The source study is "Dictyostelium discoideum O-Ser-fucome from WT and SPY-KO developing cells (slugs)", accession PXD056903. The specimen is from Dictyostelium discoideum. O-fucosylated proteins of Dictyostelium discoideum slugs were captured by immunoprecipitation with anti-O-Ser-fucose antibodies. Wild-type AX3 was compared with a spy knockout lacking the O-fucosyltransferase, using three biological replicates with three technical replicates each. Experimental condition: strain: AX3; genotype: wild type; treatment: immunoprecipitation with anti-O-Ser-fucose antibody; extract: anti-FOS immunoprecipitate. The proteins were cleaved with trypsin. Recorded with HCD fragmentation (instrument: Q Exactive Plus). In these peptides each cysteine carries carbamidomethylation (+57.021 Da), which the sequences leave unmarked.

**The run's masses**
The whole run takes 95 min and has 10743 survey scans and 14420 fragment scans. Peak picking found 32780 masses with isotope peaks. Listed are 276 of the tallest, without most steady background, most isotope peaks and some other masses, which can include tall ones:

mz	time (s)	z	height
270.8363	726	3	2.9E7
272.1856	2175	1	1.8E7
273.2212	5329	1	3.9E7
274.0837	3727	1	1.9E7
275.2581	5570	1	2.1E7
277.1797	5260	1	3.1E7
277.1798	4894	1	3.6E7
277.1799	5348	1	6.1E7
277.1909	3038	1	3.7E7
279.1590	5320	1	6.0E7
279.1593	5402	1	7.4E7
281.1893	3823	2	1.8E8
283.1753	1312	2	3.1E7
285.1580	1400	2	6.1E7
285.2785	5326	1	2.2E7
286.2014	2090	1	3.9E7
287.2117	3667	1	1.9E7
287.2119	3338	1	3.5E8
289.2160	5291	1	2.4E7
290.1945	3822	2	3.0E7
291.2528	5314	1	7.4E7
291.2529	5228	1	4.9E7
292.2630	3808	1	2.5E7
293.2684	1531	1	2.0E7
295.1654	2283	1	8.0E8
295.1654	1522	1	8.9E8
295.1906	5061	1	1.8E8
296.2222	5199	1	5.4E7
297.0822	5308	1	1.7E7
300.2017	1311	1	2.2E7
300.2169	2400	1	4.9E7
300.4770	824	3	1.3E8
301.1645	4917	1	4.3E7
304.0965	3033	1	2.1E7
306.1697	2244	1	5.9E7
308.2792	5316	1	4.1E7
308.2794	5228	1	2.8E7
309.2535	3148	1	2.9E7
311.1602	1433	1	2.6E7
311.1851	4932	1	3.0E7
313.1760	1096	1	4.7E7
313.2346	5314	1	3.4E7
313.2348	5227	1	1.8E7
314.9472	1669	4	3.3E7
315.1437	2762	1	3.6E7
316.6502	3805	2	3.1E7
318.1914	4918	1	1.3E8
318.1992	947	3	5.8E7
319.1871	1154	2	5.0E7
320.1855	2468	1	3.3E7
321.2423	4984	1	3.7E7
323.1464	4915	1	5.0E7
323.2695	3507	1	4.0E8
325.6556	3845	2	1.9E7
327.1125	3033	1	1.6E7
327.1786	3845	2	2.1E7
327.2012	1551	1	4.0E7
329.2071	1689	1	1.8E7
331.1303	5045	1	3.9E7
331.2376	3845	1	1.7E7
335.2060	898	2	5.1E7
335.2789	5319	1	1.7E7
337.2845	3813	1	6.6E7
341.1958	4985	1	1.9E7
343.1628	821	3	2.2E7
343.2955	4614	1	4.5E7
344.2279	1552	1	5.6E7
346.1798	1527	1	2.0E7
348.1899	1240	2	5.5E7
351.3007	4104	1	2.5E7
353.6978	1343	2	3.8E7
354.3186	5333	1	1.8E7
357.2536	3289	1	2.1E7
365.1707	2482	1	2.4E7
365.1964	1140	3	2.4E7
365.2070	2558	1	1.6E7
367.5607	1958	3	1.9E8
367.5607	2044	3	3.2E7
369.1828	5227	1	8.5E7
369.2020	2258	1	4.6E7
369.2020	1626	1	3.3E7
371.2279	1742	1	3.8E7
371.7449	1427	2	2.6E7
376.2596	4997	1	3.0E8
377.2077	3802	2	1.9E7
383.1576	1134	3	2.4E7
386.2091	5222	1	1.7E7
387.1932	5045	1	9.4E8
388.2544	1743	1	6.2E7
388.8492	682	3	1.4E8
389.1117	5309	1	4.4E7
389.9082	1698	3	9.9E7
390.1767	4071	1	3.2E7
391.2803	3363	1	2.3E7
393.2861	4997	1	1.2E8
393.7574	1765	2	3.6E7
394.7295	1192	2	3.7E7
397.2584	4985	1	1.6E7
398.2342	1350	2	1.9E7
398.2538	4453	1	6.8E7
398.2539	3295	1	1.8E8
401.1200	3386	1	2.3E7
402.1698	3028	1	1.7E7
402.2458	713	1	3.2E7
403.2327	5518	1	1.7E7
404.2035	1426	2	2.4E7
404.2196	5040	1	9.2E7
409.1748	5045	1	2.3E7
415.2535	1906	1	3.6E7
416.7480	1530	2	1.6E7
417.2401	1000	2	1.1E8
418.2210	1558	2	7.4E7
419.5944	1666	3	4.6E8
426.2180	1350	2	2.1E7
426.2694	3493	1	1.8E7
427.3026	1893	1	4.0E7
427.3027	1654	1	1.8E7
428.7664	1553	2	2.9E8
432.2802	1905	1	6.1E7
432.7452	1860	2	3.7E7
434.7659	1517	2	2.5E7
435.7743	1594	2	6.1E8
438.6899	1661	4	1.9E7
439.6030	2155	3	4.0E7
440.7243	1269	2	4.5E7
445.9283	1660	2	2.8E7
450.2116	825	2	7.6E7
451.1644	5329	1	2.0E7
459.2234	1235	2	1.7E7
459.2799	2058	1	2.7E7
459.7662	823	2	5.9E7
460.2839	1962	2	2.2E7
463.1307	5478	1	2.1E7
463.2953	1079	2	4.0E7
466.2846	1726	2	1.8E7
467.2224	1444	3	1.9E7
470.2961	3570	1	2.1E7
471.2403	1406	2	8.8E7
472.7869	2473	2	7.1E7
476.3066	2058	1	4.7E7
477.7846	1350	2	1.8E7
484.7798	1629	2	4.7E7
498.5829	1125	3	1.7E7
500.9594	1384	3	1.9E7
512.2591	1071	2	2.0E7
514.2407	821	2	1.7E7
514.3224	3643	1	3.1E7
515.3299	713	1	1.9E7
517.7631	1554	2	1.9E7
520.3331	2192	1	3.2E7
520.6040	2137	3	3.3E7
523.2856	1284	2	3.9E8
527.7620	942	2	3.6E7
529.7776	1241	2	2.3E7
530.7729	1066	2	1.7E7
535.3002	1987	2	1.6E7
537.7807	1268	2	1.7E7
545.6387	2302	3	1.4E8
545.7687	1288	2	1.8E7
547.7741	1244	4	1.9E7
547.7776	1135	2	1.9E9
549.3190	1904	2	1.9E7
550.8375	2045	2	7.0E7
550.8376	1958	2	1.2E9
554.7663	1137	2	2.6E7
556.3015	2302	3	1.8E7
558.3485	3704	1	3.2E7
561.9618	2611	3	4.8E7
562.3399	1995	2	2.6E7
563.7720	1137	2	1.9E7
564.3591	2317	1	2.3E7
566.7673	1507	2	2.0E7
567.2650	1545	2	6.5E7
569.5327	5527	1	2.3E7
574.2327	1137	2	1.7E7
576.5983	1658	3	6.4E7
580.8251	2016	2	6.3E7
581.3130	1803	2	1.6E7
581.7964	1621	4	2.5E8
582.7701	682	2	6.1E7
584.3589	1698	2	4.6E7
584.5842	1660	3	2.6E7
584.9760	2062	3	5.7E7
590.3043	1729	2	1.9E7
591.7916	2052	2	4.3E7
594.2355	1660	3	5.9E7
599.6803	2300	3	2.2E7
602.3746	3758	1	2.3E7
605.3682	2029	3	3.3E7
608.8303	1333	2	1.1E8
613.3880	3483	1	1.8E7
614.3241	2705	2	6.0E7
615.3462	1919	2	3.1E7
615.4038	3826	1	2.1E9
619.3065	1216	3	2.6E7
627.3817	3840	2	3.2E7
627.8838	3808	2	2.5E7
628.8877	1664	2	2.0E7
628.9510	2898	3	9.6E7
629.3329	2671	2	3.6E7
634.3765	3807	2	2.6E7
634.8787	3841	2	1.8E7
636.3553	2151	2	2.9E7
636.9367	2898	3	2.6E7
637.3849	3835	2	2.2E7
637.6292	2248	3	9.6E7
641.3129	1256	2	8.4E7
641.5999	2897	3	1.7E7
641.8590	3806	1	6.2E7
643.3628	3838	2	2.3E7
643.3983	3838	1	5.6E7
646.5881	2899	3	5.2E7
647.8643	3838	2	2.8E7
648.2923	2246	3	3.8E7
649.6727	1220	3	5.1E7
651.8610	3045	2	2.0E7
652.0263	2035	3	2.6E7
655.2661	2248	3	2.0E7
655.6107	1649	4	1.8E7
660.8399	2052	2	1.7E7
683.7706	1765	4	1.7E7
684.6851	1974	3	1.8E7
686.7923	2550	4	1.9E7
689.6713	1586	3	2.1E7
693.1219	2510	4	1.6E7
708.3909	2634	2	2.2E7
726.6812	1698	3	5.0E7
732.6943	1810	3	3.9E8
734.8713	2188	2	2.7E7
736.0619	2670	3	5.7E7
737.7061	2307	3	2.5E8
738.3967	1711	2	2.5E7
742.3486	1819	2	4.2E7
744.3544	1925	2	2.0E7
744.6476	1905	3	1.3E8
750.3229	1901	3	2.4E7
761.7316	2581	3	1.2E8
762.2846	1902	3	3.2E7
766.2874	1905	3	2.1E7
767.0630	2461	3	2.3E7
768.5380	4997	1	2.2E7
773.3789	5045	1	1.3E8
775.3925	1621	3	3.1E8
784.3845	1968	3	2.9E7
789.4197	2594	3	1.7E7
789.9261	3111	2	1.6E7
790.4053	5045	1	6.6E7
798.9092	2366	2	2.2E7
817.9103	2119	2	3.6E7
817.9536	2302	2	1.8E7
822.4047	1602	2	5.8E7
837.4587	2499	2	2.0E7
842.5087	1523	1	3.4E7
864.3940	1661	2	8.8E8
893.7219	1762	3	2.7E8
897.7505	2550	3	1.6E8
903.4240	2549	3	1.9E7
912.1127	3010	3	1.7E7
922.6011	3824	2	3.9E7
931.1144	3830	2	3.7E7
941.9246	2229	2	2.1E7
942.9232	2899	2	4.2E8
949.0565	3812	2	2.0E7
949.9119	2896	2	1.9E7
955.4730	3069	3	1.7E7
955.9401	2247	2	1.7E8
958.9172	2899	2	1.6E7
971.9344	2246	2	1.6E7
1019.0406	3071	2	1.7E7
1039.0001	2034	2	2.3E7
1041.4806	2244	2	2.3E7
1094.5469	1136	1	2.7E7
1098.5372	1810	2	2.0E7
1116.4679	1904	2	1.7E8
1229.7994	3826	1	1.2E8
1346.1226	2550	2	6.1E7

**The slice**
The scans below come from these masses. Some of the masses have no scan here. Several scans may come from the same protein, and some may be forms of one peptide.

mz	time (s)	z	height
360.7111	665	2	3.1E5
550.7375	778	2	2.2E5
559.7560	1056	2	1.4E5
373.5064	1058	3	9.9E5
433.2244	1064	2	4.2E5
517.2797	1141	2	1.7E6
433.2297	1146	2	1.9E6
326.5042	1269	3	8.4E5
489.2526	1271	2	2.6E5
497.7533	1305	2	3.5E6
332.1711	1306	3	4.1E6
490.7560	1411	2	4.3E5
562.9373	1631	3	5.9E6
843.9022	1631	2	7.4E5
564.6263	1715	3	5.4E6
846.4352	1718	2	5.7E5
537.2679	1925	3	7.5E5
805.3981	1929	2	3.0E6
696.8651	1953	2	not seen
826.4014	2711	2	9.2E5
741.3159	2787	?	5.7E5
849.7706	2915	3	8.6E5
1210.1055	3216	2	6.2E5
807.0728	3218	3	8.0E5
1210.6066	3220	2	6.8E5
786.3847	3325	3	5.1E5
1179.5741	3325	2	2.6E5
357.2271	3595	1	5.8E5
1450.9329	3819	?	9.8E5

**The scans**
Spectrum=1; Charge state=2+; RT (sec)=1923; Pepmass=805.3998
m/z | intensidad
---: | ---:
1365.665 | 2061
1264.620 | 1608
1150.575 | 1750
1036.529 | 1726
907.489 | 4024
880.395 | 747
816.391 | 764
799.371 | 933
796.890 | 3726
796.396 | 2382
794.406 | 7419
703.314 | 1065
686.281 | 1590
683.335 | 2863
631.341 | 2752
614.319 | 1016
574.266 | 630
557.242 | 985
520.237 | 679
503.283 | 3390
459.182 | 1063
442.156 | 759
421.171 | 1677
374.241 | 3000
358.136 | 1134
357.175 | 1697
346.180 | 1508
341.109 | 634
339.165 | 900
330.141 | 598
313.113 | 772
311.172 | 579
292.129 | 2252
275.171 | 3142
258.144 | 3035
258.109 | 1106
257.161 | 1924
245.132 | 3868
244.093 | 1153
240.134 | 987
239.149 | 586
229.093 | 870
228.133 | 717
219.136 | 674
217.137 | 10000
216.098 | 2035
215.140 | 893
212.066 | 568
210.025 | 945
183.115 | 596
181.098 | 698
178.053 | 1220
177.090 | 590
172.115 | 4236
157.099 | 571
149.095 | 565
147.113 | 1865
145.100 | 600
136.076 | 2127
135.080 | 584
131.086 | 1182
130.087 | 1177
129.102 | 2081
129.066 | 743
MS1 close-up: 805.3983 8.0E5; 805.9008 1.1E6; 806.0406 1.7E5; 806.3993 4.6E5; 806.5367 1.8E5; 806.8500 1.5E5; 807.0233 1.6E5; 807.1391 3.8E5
Possible sequences: {"MLTNNEIYQEVQK": "almost certain"}
Fragment assignments:
129.102,y1-H2O
130.087,y1-NH3
136.076,immonium Y
147.113,y1
215.140,internal-LT
216.098,internal-TN
217.137,a2
228.133,internal-VQ
229.093,internal-NN
244.093,internal-NE
245.132,b2
257.161,y2-H2O
258.109,internal-QE
258.144,y2-NH3
275.171,y2
292.129,internal-YQ
330.141,internal-TNN
339.165,internal-NEI-H2O
346.180,b3
357.175,internal-NEI
358.136,internal-NNE
374.241,y3
421.171,internal-YQE
459.182,internal-TNNE
503.283,y4
520.237,internal-NEIY
557.242,b5-NH3
574.266,b5
614.319,y5-NH3
631.341,y5
683.335,y11^2
686.281,b6-NH3
703.314,b6
794.406,y6
796.396,precursor-H2O^2
796.890,precursor-NH3^2
799.371,b7-NH3
816.391,b7
907.489,y7
1036.529,y8
1150.575,y9
1264.620,y10
1365.665,y11

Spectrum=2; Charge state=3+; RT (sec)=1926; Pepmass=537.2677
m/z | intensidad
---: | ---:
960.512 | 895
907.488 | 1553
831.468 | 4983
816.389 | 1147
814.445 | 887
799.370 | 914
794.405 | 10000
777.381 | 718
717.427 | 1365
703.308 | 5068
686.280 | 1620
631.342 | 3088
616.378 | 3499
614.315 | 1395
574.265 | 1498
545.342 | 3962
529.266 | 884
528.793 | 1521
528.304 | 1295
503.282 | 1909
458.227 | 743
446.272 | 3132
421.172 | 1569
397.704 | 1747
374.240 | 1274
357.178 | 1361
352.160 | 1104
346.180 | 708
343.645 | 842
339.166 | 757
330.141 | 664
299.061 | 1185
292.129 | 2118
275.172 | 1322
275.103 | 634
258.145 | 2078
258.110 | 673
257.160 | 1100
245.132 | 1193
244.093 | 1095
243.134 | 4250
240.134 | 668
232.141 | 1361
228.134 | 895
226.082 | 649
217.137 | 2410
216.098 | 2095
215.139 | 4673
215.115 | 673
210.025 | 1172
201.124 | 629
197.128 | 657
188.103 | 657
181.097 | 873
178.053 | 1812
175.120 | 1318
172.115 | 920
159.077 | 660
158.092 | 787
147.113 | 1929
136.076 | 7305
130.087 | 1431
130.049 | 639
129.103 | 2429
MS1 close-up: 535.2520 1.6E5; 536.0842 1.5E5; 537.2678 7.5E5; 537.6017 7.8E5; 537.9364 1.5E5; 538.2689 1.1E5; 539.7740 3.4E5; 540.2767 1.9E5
The same neutral mass as scan 1, in a different charge state and at about the same time. Recurring here: scan 1's b7, y1, y2, y3, y4, y5, y6 and y7.
Possible sequences: {"MLTNNEIYQEVQK": "almost certain"}
Fragment assignments:
129.103,y1-H2O
130.087,y1-NH3
136.076,immonium Y
147.113,y1
188.103,internal-TN-CO
197.128,internal-LT-H2O
215.139,internal-LT
216.098,internal-TN
217.137,a2
226.082,internal-NE-H2O
228.134,internal-VQ
243.134,internal-EI
244.093,internal-NE
245.132,b2
257.160,y2-H2O
258.110,internal-QE
258.145,y2-NH3
275.172,y2
292.129,internal-YQ
330.141,internal-TNN
339.166,internal-NEI-H2O
346.180,b3
357.178,internal-NEI
374.240,y3
397.704,y6^2
421.172,internal-YQE
503.282,y4
574.265,b5
614.315,y5-NH3
631.342,y5
686.280,b6-NH3
703.308,b6
777.381,y6-NH3
794.405,y6
799.370,b7-NH3
816.389,b7
907.488,y7

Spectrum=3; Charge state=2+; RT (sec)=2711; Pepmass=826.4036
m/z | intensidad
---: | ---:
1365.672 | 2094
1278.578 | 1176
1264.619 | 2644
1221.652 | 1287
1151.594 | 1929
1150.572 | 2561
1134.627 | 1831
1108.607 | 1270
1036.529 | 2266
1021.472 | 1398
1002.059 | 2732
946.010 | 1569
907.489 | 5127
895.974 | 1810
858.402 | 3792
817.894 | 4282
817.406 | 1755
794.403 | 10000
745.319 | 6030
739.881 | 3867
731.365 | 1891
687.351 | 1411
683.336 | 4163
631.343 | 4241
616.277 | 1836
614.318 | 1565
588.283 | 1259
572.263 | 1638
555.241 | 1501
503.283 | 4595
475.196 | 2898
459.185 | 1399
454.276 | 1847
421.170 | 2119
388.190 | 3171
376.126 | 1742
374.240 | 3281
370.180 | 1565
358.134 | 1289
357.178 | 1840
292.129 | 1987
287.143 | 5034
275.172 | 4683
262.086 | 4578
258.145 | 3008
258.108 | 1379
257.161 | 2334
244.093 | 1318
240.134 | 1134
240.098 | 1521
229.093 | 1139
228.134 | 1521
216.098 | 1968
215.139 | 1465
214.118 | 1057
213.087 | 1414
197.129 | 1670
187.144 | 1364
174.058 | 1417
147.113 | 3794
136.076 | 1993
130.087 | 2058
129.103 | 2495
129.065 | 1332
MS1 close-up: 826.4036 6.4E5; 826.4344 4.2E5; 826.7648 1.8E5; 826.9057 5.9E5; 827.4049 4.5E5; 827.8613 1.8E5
Relative to scan 1, the neutral mass is about 42.01 Da heavier. Shared peaks include scan 1's y5, y6, y7, y8, y9, y10, y11 and y11^2. Shifted by that mass: scan 1's b2 to 287.143, b3 to 388.190, b5 to 616.277, b6 to 745.319, b7 to 858.402.
Possible sequences: {"(+42.01)-MLTNNEIYQEVQK": "almost certain"}
Fragment assignments:
129.103,y1-H2O
130.087,y1-NH3
136.076,immonium Y
147.113,y1
174.058,b1
187.144,internal-LT-CO
197.129,internal-LT-H2O
215.139,internal-LT
216.098,internal-TN
228.134,internal-VQ
229.093,internal-NN
240.098,internal-QE-H2O
244.093,internal-NE
257.161,y2-H2O
258.108,internal-QE
258.145,y2-NH3
275.172,y2
287.143,b2
292.129,internal-YQ
357.178,internal-NEI
358.134,internal-NNE
370.180,b3-H2O
374.240,y3
388.190,b3
421.170,internal-YQE
459.185,internal-TNNE
503.283,y4
588.283,a5
614.318,y5-NH3
616.277,b5
631.343,y5
683.336,y11^2
731.365,y12-NH3^2
739.881,y12^2
745.319,b6
794.403,y6
817.406,precursor-H2O^2
817.894,precursor-NH3^2
858.402,b7
907.489,y7
1021.472,b8
1036.529,y8
1150.572,y9
1264.619,y10
1278.578,b10
1365.672,y11

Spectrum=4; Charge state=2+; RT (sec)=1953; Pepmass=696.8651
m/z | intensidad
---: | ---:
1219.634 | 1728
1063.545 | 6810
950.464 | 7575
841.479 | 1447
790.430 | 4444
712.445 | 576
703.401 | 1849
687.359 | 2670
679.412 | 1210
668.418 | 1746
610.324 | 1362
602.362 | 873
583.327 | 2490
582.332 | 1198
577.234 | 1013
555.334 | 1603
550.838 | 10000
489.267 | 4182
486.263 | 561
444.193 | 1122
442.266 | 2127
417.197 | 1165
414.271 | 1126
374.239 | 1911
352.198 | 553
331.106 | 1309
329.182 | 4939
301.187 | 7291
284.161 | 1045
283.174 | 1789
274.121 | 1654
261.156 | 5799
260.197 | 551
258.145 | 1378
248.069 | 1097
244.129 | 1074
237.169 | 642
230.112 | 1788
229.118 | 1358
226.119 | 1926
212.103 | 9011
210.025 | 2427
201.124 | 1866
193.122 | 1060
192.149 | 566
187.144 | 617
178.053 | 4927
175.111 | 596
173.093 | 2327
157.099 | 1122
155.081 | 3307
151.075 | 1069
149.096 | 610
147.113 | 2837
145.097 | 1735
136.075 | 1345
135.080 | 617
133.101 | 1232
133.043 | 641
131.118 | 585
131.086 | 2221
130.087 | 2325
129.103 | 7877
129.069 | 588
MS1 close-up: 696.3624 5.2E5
Possible sequences: {"ATGVLCSTIDINK at M+1": "almost certain"}
Fragment assignments:
129.103,y1-H2O
130.087,y1-NH3
133.043,immonium C(cam)
145.097,a2
147.113,y1
155.081,b2-H2O
157.099,internal-GV
173.093,b2
201.124,internal-ID-CO
212.103,b3-H2O
229.118,internal-ID
230.112,b3
244.129,y2-NH3
248.069,internal-CS
258.145,internal-TGV
261.156,y2
274.121,internal-LC
301.187,a4
329.182,b4
374.239,y3
414.271,a5
417.197,internal-STID
442.266,b5
489.267,y4
610.324,y11^2
687.359,precursor-H2O^2
703.401,y6
790.430,y7
950.464,y8
1063.545,y9
1219.634,y11

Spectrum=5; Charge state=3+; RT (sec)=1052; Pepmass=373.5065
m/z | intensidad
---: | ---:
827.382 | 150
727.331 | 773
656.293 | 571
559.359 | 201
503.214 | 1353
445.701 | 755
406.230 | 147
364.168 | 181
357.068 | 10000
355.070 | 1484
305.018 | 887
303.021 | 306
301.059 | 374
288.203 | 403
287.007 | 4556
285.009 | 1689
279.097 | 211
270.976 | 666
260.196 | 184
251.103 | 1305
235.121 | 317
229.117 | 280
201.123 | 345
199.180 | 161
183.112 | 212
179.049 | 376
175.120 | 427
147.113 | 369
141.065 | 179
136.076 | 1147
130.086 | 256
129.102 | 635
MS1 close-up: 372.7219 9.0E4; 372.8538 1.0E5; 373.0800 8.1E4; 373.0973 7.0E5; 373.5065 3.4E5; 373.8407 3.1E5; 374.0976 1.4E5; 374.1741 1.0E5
Possible sequences: {"IDYASRPHC": "highly likely"}
Fragment assignments:
136.076,immonium Y
179.049,y1
201.123,a2
229.117,b2
364.168,y6^2
445.701,y7^2
503.214,y8^2
656.293,y5
727.331,y6

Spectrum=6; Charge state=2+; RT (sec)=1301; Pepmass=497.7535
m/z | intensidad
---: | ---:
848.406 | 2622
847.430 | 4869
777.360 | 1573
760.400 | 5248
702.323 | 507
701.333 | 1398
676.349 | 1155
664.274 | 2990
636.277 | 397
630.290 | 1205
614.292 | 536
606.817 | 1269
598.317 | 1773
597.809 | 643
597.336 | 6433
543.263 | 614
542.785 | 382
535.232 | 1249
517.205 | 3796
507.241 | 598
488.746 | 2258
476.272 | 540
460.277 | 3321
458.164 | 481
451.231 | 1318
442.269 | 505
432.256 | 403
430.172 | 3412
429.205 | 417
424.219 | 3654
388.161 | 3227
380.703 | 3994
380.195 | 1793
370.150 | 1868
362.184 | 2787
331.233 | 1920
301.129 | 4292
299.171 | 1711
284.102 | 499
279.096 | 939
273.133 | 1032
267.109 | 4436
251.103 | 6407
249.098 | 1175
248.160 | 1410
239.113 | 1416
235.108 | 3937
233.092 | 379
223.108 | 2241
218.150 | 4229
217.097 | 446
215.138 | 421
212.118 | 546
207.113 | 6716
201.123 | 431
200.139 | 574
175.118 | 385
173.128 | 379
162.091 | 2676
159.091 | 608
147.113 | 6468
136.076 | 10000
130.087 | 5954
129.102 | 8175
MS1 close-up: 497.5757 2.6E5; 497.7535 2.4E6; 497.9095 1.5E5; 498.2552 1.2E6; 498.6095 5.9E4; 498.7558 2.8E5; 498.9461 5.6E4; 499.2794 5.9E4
Possible sequences: {"FSYHEIAK": "almost certain"}
Fragment assignments:
129.102,y1-H2O
130.087,y1-NH3
136.076,immonium Y
147.113,y1
200.139,y2-H2O
201.123,y2-NH3
207.113,a2
217.097,b2-H2O
218.150,y2
223.108,internal-SY-CO
233.092,internal-SY-H2O
235.108,b2
239.113,internal-HE-CO
249.098,internal-HE-H2O
251.103,internal-SY
267.109,internal-HE
273.133,internal-YH-CO
299.171,y5^2
301.129,internal-YH
331.233,y3
362.184,internal-HEI-H2O
370.150,internal-SYH-H2O
380.195,internal-HEI
380.703,y6^2
388.161,internal-SYH
424.219,y7^2
430.172,internal-YHE
442.269,y4-H2O
451.231,internal-HEIA
460.277,y4
488.746,precursor-H2O^2
517.205,internal-SYHE
535.232,b4
597.336,y5
636.277,a5
664.274,b5
760.400,y6
777.360,b6
847.430,y7

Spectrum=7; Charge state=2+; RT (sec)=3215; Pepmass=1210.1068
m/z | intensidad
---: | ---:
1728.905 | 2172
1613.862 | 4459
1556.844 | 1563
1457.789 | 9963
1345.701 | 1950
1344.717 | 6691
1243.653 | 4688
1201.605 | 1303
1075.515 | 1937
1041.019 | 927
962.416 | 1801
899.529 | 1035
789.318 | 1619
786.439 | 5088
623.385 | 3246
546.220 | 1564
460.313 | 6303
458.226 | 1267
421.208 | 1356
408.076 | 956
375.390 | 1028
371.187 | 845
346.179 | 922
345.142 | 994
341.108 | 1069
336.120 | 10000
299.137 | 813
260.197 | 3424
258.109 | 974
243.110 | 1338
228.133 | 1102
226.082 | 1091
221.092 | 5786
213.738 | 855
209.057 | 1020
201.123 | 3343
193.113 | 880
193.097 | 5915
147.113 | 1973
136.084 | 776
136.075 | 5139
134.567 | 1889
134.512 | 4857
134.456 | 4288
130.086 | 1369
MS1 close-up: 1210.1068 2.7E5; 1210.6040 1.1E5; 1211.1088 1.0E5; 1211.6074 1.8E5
Possible sequences: {"GYDLNQDGVLTSQEIYYSLLK": "almost certain"}
Fragment assignments:
130.086,y1-NH3
136.075,immonium Y
147.113,y1
193.097,a2
201.123,internal-SL
221.092,b2
228.133,internal-LN
243.110,internal-NQ
258.109,internal-QE
260.197,y2
336.120,b3
345.142,internal-SQE
458.226,internal-SQEI
460.313,y4
546.220,b5-NH3
623.385,y5
786.439,y6
789.318,b7-NH3
899.529,y7
962.416,b9
1075.515,b10
1201.605,precursor-NH3^2
1243.653,y10
1344.717,y11
1457.789,y12
1556.844,y13
1613.862,y14
1728.905,y15

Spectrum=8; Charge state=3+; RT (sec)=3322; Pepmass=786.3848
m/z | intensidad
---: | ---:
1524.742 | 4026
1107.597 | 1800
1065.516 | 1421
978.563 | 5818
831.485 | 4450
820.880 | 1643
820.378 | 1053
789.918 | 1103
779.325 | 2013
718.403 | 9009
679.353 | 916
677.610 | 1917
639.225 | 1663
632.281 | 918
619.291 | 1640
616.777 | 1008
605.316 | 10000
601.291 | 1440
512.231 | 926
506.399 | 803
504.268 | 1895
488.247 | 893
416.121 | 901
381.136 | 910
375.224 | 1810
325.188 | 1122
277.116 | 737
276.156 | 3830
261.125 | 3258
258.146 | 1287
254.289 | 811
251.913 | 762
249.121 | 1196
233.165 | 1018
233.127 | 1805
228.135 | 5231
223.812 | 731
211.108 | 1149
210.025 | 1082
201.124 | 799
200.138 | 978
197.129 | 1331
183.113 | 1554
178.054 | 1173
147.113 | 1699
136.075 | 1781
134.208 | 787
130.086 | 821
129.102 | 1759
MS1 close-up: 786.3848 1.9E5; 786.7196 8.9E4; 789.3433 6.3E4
Possible sequences: {"INPYMCSPSTVEFILTEVEK": "almost certain"}
Fragment assignments:
129.102,y1-H2O
130.086,y1-NH3
136.075,immonium Y
147.113,y1
183.113,internal-TV-H2O
200.138,a2
201.124,internal-TV
211.108,b2-NH3
228.135,b2
233.127,internal-PY-CO
258.146,y2-H2O
261.125,internal-PY
276.156,y2
325.188,b3
375.224,y3
488.247,b4
504.268,y4
605.316,y5
619.291,b5
639.225,internal-PYMCS
718.403,y6
779.325,b6
789.918,y14^2
831.485,y7
1065.516,y18^2
1107.597,y9

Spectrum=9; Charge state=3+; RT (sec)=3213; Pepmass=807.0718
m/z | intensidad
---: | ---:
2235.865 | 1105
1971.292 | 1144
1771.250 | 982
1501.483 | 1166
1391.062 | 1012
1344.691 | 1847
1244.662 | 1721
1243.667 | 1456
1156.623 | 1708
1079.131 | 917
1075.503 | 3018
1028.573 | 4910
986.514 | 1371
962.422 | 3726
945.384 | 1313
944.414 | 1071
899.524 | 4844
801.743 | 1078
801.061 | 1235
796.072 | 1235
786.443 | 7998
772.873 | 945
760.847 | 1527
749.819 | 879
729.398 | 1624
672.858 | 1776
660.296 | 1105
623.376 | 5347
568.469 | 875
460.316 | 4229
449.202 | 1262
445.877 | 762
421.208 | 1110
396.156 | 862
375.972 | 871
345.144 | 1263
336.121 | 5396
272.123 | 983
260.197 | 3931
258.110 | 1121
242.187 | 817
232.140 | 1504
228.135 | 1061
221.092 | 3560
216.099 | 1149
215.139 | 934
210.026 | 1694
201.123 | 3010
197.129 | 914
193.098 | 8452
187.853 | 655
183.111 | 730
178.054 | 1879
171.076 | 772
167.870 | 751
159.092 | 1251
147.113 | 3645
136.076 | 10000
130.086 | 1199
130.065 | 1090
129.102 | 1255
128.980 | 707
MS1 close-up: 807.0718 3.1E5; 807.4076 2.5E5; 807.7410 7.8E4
The same neutral mass as scan 7, at another charge and at about the same time. Recurring here: that scan's y1, y2, y4, y5, y6, y7, y10 and y11.
Possible sequences: {"GYDLNQDGVLTSQEIYYSLLK": "almost certain"}
Fragment assignments:
129.102,y1-H2O
130.086,y1-NH3
136.076,immonium Y
147.113,y1
183.111,internal-SL-H2O
193.098,a2
197.129,internal-LT-H2O
201.123,internal-SL
215.139,internal-LT
216.099,internal-SQ
221.092,b2
228.135,internal-LN
242.187,y2-H2O
258.110,internal-QE
260.197,y2
272.123,internal-DGV
336.121,b3
421.208,a4
449.202,b4
460.316,y4
623.376,y5
672.858,y11^2
729.398,y12^2
786.443,y6
801.061,precursor-H2O^3
899.524,y7
944.414,b9-H2O
945.384,b9-NH3
962.422,b9
1028.573,y8
1075.503,b10
1156.623,y9
1243.667,y10
1244.662,y10 M+1
1344.691,y11

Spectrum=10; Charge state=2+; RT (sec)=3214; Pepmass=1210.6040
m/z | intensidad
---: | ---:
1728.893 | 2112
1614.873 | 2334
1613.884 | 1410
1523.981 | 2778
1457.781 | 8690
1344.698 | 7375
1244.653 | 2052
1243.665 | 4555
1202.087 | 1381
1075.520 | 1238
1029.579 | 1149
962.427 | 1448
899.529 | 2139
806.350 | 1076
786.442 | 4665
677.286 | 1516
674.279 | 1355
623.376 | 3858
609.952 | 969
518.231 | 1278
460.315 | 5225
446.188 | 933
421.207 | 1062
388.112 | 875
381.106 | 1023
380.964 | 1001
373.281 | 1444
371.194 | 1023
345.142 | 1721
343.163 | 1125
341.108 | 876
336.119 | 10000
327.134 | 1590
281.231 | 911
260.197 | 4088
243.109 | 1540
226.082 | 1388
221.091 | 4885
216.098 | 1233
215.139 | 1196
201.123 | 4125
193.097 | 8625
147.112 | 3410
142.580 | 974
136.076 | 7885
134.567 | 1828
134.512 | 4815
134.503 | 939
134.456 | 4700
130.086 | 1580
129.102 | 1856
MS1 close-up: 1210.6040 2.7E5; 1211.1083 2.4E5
Possible sequences: {"GYDLNQDGVLTSQEIYYSLLK at M+1": "almost certain"}
Fragment assignments:
129.102,y1-H2O
130.086,y1-NH3
136.076,immonium Y
147.112,y1
193.097,a2
201.123,internal-SL
215.139,internal-LT
216.098,internal-SQ
221.091,b2
243.109,internal-NQ
260.197,y2
327.134,internal-YY
336.119,b3
343.163,internal-DLN
345.142,internal-SQE
371.194,internal-QEI
373.281,y3
446.188,internal-TSQE
460.315,y4
623.376,y5
674.279,b6-NH3
786.442,y6
899.529,y7
962.427,b9
1075.520,b10
1243.665,y10
1344.698,y11
1457.781,y12
1613.884,y14
1614.873,y14 M+1
1728.893,y15

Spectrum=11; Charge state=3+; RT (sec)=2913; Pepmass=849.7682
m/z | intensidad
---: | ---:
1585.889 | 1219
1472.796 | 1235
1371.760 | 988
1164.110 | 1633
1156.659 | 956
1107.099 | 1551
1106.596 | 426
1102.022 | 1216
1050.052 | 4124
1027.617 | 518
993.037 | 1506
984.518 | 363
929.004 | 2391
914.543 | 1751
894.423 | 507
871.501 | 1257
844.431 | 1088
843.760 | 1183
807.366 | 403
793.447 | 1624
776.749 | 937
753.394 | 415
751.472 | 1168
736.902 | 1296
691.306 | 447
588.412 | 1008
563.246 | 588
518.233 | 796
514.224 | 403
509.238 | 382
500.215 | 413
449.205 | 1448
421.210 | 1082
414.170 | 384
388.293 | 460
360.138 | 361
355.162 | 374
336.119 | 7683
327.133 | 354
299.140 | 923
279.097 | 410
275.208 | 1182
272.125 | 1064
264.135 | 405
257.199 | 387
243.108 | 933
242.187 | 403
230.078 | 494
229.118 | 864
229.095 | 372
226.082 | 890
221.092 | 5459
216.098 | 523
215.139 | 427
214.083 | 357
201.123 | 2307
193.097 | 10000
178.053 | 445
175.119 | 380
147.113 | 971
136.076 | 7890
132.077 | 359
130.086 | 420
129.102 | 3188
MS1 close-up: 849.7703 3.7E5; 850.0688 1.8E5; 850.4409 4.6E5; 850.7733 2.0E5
Compared with scan 7, the neutral mass is about 128.08 Da heavier. The peaks in common include scan 7's b2, b3 and y1. Shifted by that mass: that scan's y5 to 751.472 (y6 here), y6 to 914.543 (y7 here), y7 to 1027.617 (y8 here), y10 to 1371.760 (y11 here), y11 to 1472.796 (y12 here).
Possible sequences: {"GYDLNQDGVLTSQEIYYSLLKK": "almost certain"}
Fragment assignments:
129.102,y1-H2O
130.086,y1-NH3
136.076,immonium Y
147.113,y1
193.097,a2
201.123,internal-SL
215.139,internal-LT
216.098,internal-SQ
221.092,b2
229.118,internal-DL
242.187,internal-LK
243.108,internal-NQ
257.199,y2-H2O
272.125,internal-DGV
275.208,y2
279.097,internal-YD
299.140,internal-YY-CO
327.133,internal-YY
336.119,b3
388.293,y3
414.170,internal-YYS
421.210,a4
449.205,b4
563.246,b5
588.412,y5
691.306,b6
736.902,y12^2
751.472,y6
793.447,y13^2
843.760,precursor-H2O^3
871.501,y15^2
914.543,y7
929.004,y16^2
984.518,y17-NH3^2
993.037,y17^2
1027.617,y8
1050.052,y18^2
1106.596,y19^2
1156.659,y9
1164.110,y20^2
1371.760,y11
1472.796,y12
1585.889,y13

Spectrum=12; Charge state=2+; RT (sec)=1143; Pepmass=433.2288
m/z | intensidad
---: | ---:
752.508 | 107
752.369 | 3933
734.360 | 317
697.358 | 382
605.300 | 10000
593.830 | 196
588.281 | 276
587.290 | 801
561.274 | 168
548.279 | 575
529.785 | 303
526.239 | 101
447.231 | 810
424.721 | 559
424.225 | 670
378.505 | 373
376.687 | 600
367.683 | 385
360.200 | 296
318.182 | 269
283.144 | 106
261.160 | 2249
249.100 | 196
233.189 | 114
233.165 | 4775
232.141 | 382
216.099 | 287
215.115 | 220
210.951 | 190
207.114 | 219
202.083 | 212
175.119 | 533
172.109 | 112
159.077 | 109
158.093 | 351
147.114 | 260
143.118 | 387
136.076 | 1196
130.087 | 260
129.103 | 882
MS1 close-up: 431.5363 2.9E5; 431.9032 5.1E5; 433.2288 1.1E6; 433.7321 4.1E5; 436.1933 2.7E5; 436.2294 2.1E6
Possible sequences: {"IFGTSQGR": "almost certain"}
Fragment assignments:
158.093,y1-NH3
159.077,internal-GT
175.119,y1
215.115,y2-NH3
216.099,internal-SQ
232.141,y2
233.165,a2
261.160,b2
318.182,b3
360.200,y3
367.683,y7-H2O^2
376.687,y7^2
424.225,precursor-H2O^2
424.721,precursor-NH3^2
447.231,y4
548.279,y5
587.290,y6-H2O
605.300,y6
734.360,y7-H2O
752.369,y7

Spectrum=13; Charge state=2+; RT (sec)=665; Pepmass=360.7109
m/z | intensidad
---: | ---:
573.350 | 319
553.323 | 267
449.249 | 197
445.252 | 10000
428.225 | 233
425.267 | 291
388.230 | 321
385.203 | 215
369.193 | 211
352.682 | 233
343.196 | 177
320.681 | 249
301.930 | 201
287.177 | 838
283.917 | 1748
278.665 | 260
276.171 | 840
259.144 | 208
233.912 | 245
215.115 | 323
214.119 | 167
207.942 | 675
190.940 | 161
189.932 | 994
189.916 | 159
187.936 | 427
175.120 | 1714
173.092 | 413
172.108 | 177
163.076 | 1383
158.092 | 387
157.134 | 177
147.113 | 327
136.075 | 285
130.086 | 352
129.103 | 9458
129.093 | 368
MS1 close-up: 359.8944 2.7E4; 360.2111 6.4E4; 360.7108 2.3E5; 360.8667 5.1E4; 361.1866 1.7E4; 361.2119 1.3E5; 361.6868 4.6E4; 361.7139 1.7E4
Possible sequences: {"FKGGVGR": "highly likely"}
Fragment assignments:
158.092,y1-NH3
175.120,y1
214.119,internal-GGV
215.115,y2-NH3
259.144,b2-NH3
276.171,b2
278.665,y6-NH3^2
287.177,y6^2
388.230,y4
428.225,y5-NH3
445.252,y5
573.350,y6

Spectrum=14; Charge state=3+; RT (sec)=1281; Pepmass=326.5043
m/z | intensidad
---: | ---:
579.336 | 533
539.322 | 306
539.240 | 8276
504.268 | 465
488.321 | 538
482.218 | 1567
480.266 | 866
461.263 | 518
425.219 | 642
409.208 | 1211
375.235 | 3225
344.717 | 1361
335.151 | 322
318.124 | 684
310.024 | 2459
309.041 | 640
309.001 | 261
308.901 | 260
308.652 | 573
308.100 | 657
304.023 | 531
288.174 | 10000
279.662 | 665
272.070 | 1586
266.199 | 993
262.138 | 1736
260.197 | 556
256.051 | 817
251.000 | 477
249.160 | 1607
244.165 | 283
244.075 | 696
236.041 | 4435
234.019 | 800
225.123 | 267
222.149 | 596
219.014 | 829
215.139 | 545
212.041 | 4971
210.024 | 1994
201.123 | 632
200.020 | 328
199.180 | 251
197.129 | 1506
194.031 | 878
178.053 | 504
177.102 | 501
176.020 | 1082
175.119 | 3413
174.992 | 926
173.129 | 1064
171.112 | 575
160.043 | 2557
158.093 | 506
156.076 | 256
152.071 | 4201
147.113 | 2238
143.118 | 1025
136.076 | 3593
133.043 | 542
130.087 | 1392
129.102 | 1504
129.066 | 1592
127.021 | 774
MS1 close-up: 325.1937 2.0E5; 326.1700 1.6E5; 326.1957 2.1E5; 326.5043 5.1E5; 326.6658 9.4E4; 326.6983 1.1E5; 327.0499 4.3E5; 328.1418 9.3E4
Possible sequences: {"ECIPFRR": "highly likely"}
Fragment assignments:
133.043,immonium C(cam)
158.093,y1-NH3
175.119,y1
272.070,b2-H2O
279.662,y4-NH3^2
288.174,y4^2
344.717,y5^2
461.263,y3-NH3

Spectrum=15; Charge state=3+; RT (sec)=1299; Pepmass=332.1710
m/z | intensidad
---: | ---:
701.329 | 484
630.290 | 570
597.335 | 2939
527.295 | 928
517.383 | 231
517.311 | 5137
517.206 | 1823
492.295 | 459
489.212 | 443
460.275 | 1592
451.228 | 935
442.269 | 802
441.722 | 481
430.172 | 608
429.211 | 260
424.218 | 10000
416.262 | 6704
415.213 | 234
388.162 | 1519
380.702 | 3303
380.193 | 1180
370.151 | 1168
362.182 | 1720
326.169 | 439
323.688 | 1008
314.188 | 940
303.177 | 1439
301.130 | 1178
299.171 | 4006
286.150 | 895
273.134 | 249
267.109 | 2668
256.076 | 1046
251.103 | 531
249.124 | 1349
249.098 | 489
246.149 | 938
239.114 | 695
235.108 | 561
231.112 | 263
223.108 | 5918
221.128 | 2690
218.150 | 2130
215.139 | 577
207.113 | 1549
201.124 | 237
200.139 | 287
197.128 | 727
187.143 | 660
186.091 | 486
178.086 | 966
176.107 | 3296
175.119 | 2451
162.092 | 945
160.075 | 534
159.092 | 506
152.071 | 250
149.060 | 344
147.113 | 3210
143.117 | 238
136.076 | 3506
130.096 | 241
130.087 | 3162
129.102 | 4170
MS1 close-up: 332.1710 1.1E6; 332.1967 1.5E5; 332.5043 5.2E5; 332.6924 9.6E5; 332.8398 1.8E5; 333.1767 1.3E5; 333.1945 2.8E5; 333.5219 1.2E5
The same neutral mass as scan 6, in a different charge state and at about the same time. Shared peaks include scan 6's b2, y1, y2, y4, y5, y5^2, y6^2 and y7^2.
Possible sequences: {"FSYHEIAK": "almost certain"}
Fragment assignments:
129.102,y1-H2O
130.087,y1-NH3
136.076,immonium Y
147.113,y1
200.139,y2-H2O
201.124,y2-NH3
207.113,a2
218.150,y2
235.108,b2
299.171,y5^2
326.169,precursor-H2O^3
362.182,internal-HEI-H2O
370.151,internal-SYH-H2O
380.193,internal-HEI
380.702,y6^2
388.162,internal-SYH
415.213,y7-H2O^2
424.218,y7^2
430.172,internal-YHE
442.269,y4-H2O
451.228,internal-HEIA
460.275,y4
517.206,internal-SYHE
597.335,y5

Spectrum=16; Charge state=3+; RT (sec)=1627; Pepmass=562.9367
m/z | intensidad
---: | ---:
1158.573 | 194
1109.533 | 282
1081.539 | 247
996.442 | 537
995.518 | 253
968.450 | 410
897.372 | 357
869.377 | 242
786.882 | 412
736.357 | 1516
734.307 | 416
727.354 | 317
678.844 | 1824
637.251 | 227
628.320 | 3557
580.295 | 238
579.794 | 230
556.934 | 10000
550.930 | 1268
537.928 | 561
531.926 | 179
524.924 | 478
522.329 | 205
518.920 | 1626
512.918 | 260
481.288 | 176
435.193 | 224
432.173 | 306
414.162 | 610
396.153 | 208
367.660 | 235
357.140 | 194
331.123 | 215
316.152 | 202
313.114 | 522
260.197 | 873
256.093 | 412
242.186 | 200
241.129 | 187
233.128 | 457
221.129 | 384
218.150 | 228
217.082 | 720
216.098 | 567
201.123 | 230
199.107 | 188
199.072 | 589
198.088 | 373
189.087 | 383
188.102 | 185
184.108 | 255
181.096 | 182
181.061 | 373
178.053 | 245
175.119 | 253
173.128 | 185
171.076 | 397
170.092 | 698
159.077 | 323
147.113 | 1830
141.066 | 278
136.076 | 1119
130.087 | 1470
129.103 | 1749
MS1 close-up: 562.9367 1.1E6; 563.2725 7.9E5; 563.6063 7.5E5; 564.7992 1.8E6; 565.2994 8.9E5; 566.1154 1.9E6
Possible sequences: {"GGTDTPYSDRDYVLK": "almost certain"}
Fragment assignments:
129.103,y1-H2O
130.087,y1-NH3
136.076,immonium Y
141.066,internal-GT-H2O
147.113,y1
159.077,internal-GT
181.096,internal-TP-H2O
188.102,a3
189.087,internal-TD-CO
198.088,b3-H2O
199.072,internal-TD-H2O
199.107,internal-TP
216.098,b3
217.082,internal-TD
242.186,y2-H2O
260.197,y2
313.114,b4-H2O
331.123,b4
414.162,b5-H2O
432.173,b5
522.329,y4
524.924,y13^3
556.934,precursor-H2O^3
579.794,y9^2
580.295,y9^2 M+1
628.320,y10^2
678.844,y11^2
727.354,y12-H2O^2
734.307,internal-PYSDRD
736.357,y12^2
786.882,y13^2
995.518,y8
1158.573,y9

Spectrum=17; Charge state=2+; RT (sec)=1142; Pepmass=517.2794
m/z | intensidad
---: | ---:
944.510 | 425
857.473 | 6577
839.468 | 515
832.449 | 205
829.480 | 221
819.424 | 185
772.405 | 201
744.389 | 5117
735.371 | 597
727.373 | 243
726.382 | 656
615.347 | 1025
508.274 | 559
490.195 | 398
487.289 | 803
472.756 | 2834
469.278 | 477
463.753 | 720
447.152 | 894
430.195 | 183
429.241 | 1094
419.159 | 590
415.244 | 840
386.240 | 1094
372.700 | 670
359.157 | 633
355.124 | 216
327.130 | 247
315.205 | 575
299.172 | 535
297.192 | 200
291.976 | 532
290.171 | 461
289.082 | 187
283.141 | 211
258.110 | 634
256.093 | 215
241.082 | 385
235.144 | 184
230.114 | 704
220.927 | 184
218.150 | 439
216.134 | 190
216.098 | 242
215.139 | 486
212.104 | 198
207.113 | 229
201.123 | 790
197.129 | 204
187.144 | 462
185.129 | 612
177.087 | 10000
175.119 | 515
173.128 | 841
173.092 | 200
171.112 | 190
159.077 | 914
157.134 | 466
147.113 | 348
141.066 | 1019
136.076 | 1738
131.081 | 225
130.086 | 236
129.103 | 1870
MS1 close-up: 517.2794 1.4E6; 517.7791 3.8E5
Possible sequences: {"KSVATQEISA": "almost certain"}
Fragment assignments:
159.077,y2-H2O
171.112,internal-VA
173.092,internal-AT
173.128,internal-IS-CO
177.087,y2
201.123,internal-IS
212.104,internal-TQ-H2O
216.134,b2
230.114,internal-TQ
235.144,b5-H2O^2
258.110,internal-QE
290.171,y3
297.192,b3-H2O
299.172,b6-H2O^2
315.205,b3
359.157,internal-TQE
372.700,b7^2
386.240,b4
429.241,b8^2
430.195,internal-ATQE
463.753,b9-H2O^2
469.278,b5-H2O
472.756,b9^2
487.289,b5
508.274,precursor-H2O^2
615.347,b6
726.382,b7-H2O
744.389,b7
829.480,a8
839.468,b8-H2O
857.473,b8
944.510,b9

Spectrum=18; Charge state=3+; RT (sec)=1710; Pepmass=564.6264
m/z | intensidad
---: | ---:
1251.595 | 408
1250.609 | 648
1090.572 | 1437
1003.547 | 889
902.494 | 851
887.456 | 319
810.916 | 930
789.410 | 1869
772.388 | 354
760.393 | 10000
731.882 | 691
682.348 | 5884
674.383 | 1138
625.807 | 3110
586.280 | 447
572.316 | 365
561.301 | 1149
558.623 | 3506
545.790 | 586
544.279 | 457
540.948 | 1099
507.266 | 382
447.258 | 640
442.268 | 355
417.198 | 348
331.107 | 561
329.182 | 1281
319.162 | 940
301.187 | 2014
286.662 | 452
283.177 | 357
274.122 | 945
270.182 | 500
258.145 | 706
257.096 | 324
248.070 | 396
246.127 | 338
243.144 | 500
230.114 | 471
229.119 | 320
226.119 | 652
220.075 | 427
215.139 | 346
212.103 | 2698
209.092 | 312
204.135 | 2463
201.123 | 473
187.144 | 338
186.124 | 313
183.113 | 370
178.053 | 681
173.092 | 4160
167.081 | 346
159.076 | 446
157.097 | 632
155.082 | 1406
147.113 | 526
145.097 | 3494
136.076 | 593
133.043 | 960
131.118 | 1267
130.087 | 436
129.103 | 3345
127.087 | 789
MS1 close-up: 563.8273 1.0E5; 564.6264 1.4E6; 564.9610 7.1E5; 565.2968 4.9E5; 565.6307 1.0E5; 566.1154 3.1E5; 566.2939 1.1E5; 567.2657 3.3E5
Possible sequences: {"ATGVLCSTIDINKDGK": "almost certain"}
Fragment assignments:
129.103,y1-H2O
130.087,y1-NH3
133.043,immonium C(cam)
145.097,a2
147.113,y1
155.082,b2-H2O
157.097,internal-GV
159.076,internal-TG
173.092,b2
186.124,y2-H2O
187.144,internal-TI-CO
201.123,internal-ID-CO
204.135,y2
212.103,b3-H2O
215.139,internal-TI
220.075,internal-CS-CO
229.119,internal-ID
230.114,b3
243.144,internal-NK
246.127,internal-LC-CO
248.070,internal-CS
258.145,internal-TGV
270.182,internal-GVL
274.122,internal-LC
301.187,a4
319.162,y3
329.182,b4
417.198,internal-STID
442.268,b5
447.258,y4
507.266,y14^3
540.948,y15^3
545.790,y10^2
558.623,precursor-H2O^3
561.301,y5
625.807,y11^2
674.383,y6
682.348,y12^2
731.882,y13^2
760.393,y14^2
772.388,y7-NH3
789.410,y7
810.916,y15^2
902.494,y8
1003.547,y9
1090.572,y10
1250.609,y11

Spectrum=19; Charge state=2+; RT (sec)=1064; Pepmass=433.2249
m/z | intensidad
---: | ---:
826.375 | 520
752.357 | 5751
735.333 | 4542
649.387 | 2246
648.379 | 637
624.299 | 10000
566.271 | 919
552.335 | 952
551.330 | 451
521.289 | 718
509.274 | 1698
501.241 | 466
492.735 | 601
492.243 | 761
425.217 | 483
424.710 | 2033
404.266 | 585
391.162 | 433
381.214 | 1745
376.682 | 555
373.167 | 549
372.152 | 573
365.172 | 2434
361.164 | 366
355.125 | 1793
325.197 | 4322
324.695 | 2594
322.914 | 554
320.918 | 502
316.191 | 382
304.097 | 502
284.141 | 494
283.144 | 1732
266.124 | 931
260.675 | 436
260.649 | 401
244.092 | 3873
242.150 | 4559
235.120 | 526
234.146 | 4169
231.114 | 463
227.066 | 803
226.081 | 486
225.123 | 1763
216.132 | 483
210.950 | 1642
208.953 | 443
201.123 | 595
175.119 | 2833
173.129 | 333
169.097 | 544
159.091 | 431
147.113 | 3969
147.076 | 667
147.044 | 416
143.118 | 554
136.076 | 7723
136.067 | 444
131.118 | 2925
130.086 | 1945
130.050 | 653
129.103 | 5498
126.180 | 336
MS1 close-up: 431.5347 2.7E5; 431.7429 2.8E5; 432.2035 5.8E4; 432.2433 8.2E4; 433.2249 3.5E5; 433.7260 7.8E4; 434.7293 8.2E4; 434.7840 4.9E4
Possible sequences: {"IQDQFSK": "almost certain"}
Fragment assignments:
129.103,y1-H2O
130.086,y1-NH3
147.113,y1
216.132,y2-H2O
225.123,b2-NH3
234.146,y2
242.150,b2
244.092,internal-QD
372.152,internal-QDQ
376.682,y6^2
381.214,y3
391.162,internal-DQF
424.710,precursor-NH3^2
492.243,y4-NH3
509.274,y4
624.299,y5
735.333,y6-NH3
752.357,y6

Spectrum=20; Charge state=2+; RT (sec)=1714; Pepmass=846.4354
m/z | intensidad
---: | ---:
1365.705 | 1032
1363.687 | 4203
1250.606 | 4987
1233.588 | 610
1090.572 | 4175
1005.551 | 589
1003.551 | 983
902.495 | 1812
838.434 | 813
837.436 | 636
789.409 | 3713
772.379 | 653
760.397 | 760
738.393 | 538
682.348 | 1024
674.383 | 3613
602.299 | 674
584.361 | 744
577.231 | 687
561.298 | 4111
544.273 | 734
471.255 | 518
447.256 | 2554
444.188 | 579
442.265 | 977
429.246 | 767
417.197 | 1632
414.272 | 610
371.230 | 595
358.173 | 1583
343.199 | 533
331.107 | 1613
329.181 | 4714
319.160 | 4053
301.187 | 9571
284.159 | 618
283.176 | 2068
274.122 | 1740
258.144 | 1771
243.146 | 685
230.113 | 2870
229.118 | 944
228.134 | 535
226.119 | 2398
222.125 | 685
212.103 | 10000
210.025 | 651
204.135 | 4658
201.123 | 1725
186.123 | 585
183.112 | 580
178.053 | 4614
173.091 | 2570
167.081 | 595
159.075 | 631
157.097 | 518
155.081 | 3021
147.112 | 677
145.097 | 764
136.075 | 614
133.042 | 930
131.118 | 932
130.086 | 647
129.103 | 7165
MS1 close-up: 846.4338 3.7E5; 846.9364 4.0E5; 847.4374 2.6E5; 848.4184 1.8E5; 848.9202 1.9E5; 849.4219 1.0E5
Same neutral mass as scan 18, in a different charge state and at about the same time. The peaks in common include scan 18's y6, y7, y8, y9, y10, y11, y12^2 and y14^2.
Possible sequences: {"ATGVLCSTIDINKDGK": "almost certain"}
Fragment assignments:
129.103,y1-H2O
130.086,y1-NH3
133.042,immonium C(cam)
145.097,a2
147.112,y1
155.081,b2-H2O
157.097,internal-GV
159.075,internal-TG
173.091,b2
186.123,y2-H2O
201.123,internal-ID-CO
204.135,y2
212.103,b3-H2O
228.134,internal-IN
229.118,internal-ID
230.113,b3
243.146,internal-NK
258.144,internal-TGV
274.122,internal-LC
301.187,a4
319.160,y3
329.181,b4
358.173,internal-NKD
371.230,internal-TGVL
414.272,a5
417.197,internal-STID
429.246,y4-H2O
442.265,b5
447.256,y4
471.255,internal-DINK
544.273,y5-NH3
561.298,y5
602.299,b6
674.383,y6
682.348,y12^2
760.397,y14^2
789.409,y7
837.436,precursor-H2O^2
902.495,y8
1003.551,y9
1090.572,y10
1233.588,y11-NH3
1250.606,y11
1363.687,y12

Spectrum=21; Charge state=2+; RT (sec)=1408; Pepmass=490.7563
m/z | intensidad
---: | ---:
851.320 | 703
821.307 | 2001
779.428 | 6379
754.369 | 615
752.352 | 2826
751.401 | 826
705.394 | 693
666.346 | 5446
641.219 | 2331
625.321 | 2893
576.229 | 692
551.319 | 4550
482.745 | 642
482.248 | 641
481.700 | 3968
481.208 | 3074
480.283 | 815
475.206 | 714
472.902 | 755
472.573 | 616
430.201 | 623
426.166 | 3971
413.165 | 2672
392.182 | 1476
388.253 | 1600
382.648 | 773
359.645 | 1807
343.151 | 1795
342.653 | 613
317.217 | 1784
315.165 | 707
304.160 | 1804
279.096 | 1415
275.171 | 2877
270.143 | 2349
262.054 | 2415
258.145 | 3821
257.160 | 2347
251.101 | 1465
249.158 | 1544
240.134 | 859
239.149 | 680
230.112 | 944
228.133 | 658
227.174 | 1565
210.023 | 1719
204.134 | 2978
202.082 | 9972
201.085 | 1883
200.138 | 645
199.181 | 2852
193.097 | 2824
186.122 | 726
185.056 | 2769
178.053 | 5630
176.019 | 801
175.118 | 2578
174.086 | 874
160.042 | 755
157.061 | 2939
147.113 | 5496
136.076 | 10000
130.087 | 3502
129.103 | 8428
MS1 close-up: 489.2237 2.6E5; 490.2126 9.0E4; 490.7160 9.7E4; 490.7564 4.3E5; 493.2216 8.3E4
Possible sequences: {"SNLDYIQK": "almost certain"}
Fragment assignments:
129.103,y1-H2O
130.087,y1-NH3
136.076,immonium Y
147.113,y1
174.086,a2
185.056,b2-NH3
200.138,internal-NL-CO
202.082,b2
228.133,internal-NL
251.101,internal-DY-CO
257.160,y2-H2O
258.145,y2-NH3
275.171,y2
279.096,internal-DY
315.165,b3
388.253,y3
392.182,internal-LDY
413.165,b4-NH3
482.248,precursor-NH3^2
482.745,precursor-NH3^2 M+1
551.319,y4
576.229,b5-NH3
666.346,y5
779.428,y6

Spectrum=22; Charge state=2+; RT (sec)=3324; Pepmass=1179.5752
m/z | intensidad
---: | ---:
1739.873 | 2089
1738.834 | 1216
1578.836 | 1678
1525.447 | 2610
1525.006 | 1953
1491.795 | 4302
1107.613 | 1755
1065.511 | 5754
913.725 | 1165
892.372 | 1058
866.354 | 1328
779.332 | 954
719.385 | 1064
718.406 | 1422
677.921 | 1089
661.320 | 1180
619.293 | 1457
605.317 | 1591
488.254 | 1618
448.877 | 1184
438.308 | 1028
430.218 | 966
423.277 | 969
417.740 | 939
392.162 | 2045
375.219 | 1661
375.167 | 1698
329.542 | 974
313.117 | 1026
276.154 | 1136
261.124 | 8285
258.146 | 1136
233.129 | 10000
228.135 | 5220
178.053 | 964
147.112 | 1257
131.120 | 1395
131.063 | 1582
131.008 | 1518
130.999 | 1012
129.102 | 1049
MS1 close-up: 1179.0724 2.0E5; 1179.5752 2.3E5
Possible sequences: {"INPYMCSPSTVEFILTEVEK at M+1": "almost certain"}
Fragment assignments:
129.102,y1-H2O
147.112,y1
228.135,b2
233.129,internal-PY-CO
258.146,y2-H2O
261.124,internal-PY
276.154,y2
375.167,internal-NPY
375.219,y3
392.162,internal-PYM
488.254,b4
605.317,y5
619.293,b5
661.320,internal-PSTVEF
718.406,y6
779.332,b6
866.354,b7
1065.511,y18^2
1107.613,y9
1491.795,y13
1578.836,y14
1738.834,y15

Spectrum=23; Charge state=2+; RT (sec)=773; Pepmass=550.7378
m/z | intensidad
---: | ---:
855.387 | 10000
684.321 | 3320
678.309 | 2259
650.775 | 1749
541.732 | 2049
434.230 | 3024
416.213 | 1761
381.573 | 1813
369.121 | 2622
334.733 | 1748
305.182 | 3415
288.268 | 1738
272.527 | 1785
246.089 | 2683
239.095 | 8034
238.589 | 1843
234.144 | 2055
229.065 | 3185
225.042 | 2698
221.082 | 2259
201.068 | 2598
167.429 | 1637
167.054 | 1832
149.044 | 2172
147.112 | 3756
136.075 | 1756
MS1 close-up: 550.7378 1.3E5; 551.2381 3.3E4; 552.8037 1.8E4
Possible sequences: {"MNGNSYEASK": "highly likely"}
Fragment assignments:
136.075,immonium Y
147.112,y1
229.065,b2-NH3
234.144,y2
246.089,b2
305.182,y3
416.213,y4-H2O
434.230,y4
541.732,precursor-H2O^2
684.321,y6
855.387,y8

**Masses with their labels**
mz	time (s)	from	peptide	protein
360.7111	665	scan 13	FKGGVGR	rpl17
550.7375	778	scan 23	MNGNSYEASK	cbpC
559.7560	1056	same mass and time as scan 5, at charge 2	IDYASRPHC	cbpC
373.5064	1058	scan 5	IDYASRPHC	cbpC
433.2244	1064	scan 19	IQDQFSK	Uncharacterized protein (Q54I88)
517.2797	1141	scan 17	KSVATQEISA	rpl17
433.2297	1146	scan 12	IFGTSQGR	rpl17
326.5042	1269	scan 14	ECIPFRR	rpl17
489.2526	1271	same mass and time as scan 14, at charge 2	ECIPFRR	rpl17
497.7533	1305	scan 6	FSYHEIAK	cbpC
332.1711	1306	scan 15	FSYHEIAK	cbpC
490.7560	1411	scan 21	SNLDYIQK	Uncharacterized protein (Q54I88)
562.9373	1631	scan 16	GGTDTPYSDRDYVLK	cbpC
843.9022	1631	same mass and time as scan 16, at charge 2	GGTDTPYSDRDYVLK	cbpC
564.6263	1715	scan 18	ATGVLCSTIDINKDGK	cbpC
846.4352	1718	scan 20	ATGVLCSTIDINKDGK	cbpC
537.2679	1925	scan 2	MLTNNEIYQEVQK	cbpC
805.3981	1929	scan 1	MLTNNEIYQEVQK	cbpC
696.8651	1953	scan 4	ATGVLCSTIDINK at M+1	cbpC
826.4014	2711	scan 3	(+42.01)-MLTNNEIYQEVQK	cbpC
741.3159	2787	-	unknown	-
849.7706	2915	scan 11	GYDLNQDGVLTSQEIYYSLLKK	cbpC
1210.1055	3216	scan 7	GYDLNQDGVLTSQEIYYSLLK	cbpC
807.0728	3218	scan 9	GYDLNQDGVLTSQEIYYSLLK	cbpC
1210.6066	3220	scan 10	GYDLNQDGVLTSQEIYYSLLK at M+1	cbpC
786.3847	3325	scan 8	INPYMCSPSTVEFILTEVEK	rpl17
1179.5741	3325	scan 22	INPYMCSPSTVEFILTEVEK at M+1	rpl17
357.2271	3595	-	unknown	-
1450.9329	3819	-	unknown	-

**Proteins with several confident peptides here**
- Scans 1, 2, 3, 4, 5, 6, 7, 9, 10, 11, 15, 16, 18, 20 and 23: 9 peptides of Calcium-binding protein C (cbpC, Q54QT7). These scans cover residues 1-13, 17-72, 120-134 and 158-166 of its 166 residues.
- Scans 8, 12, 13, 14, 17 and 22: 5 peptides of Large ribosomal subunit protein uL22 (rpl17, Q54NG2). These scans cover residues 58-71, 77-84, 138-157 and 171-180 of its 180 residues.
- Scans 19 and 21: 2 peptides of Uncharacterized protein (DDB_G0288925, Q54I88). These scans cover residues 84-90 and 112-119 of its 132 residues.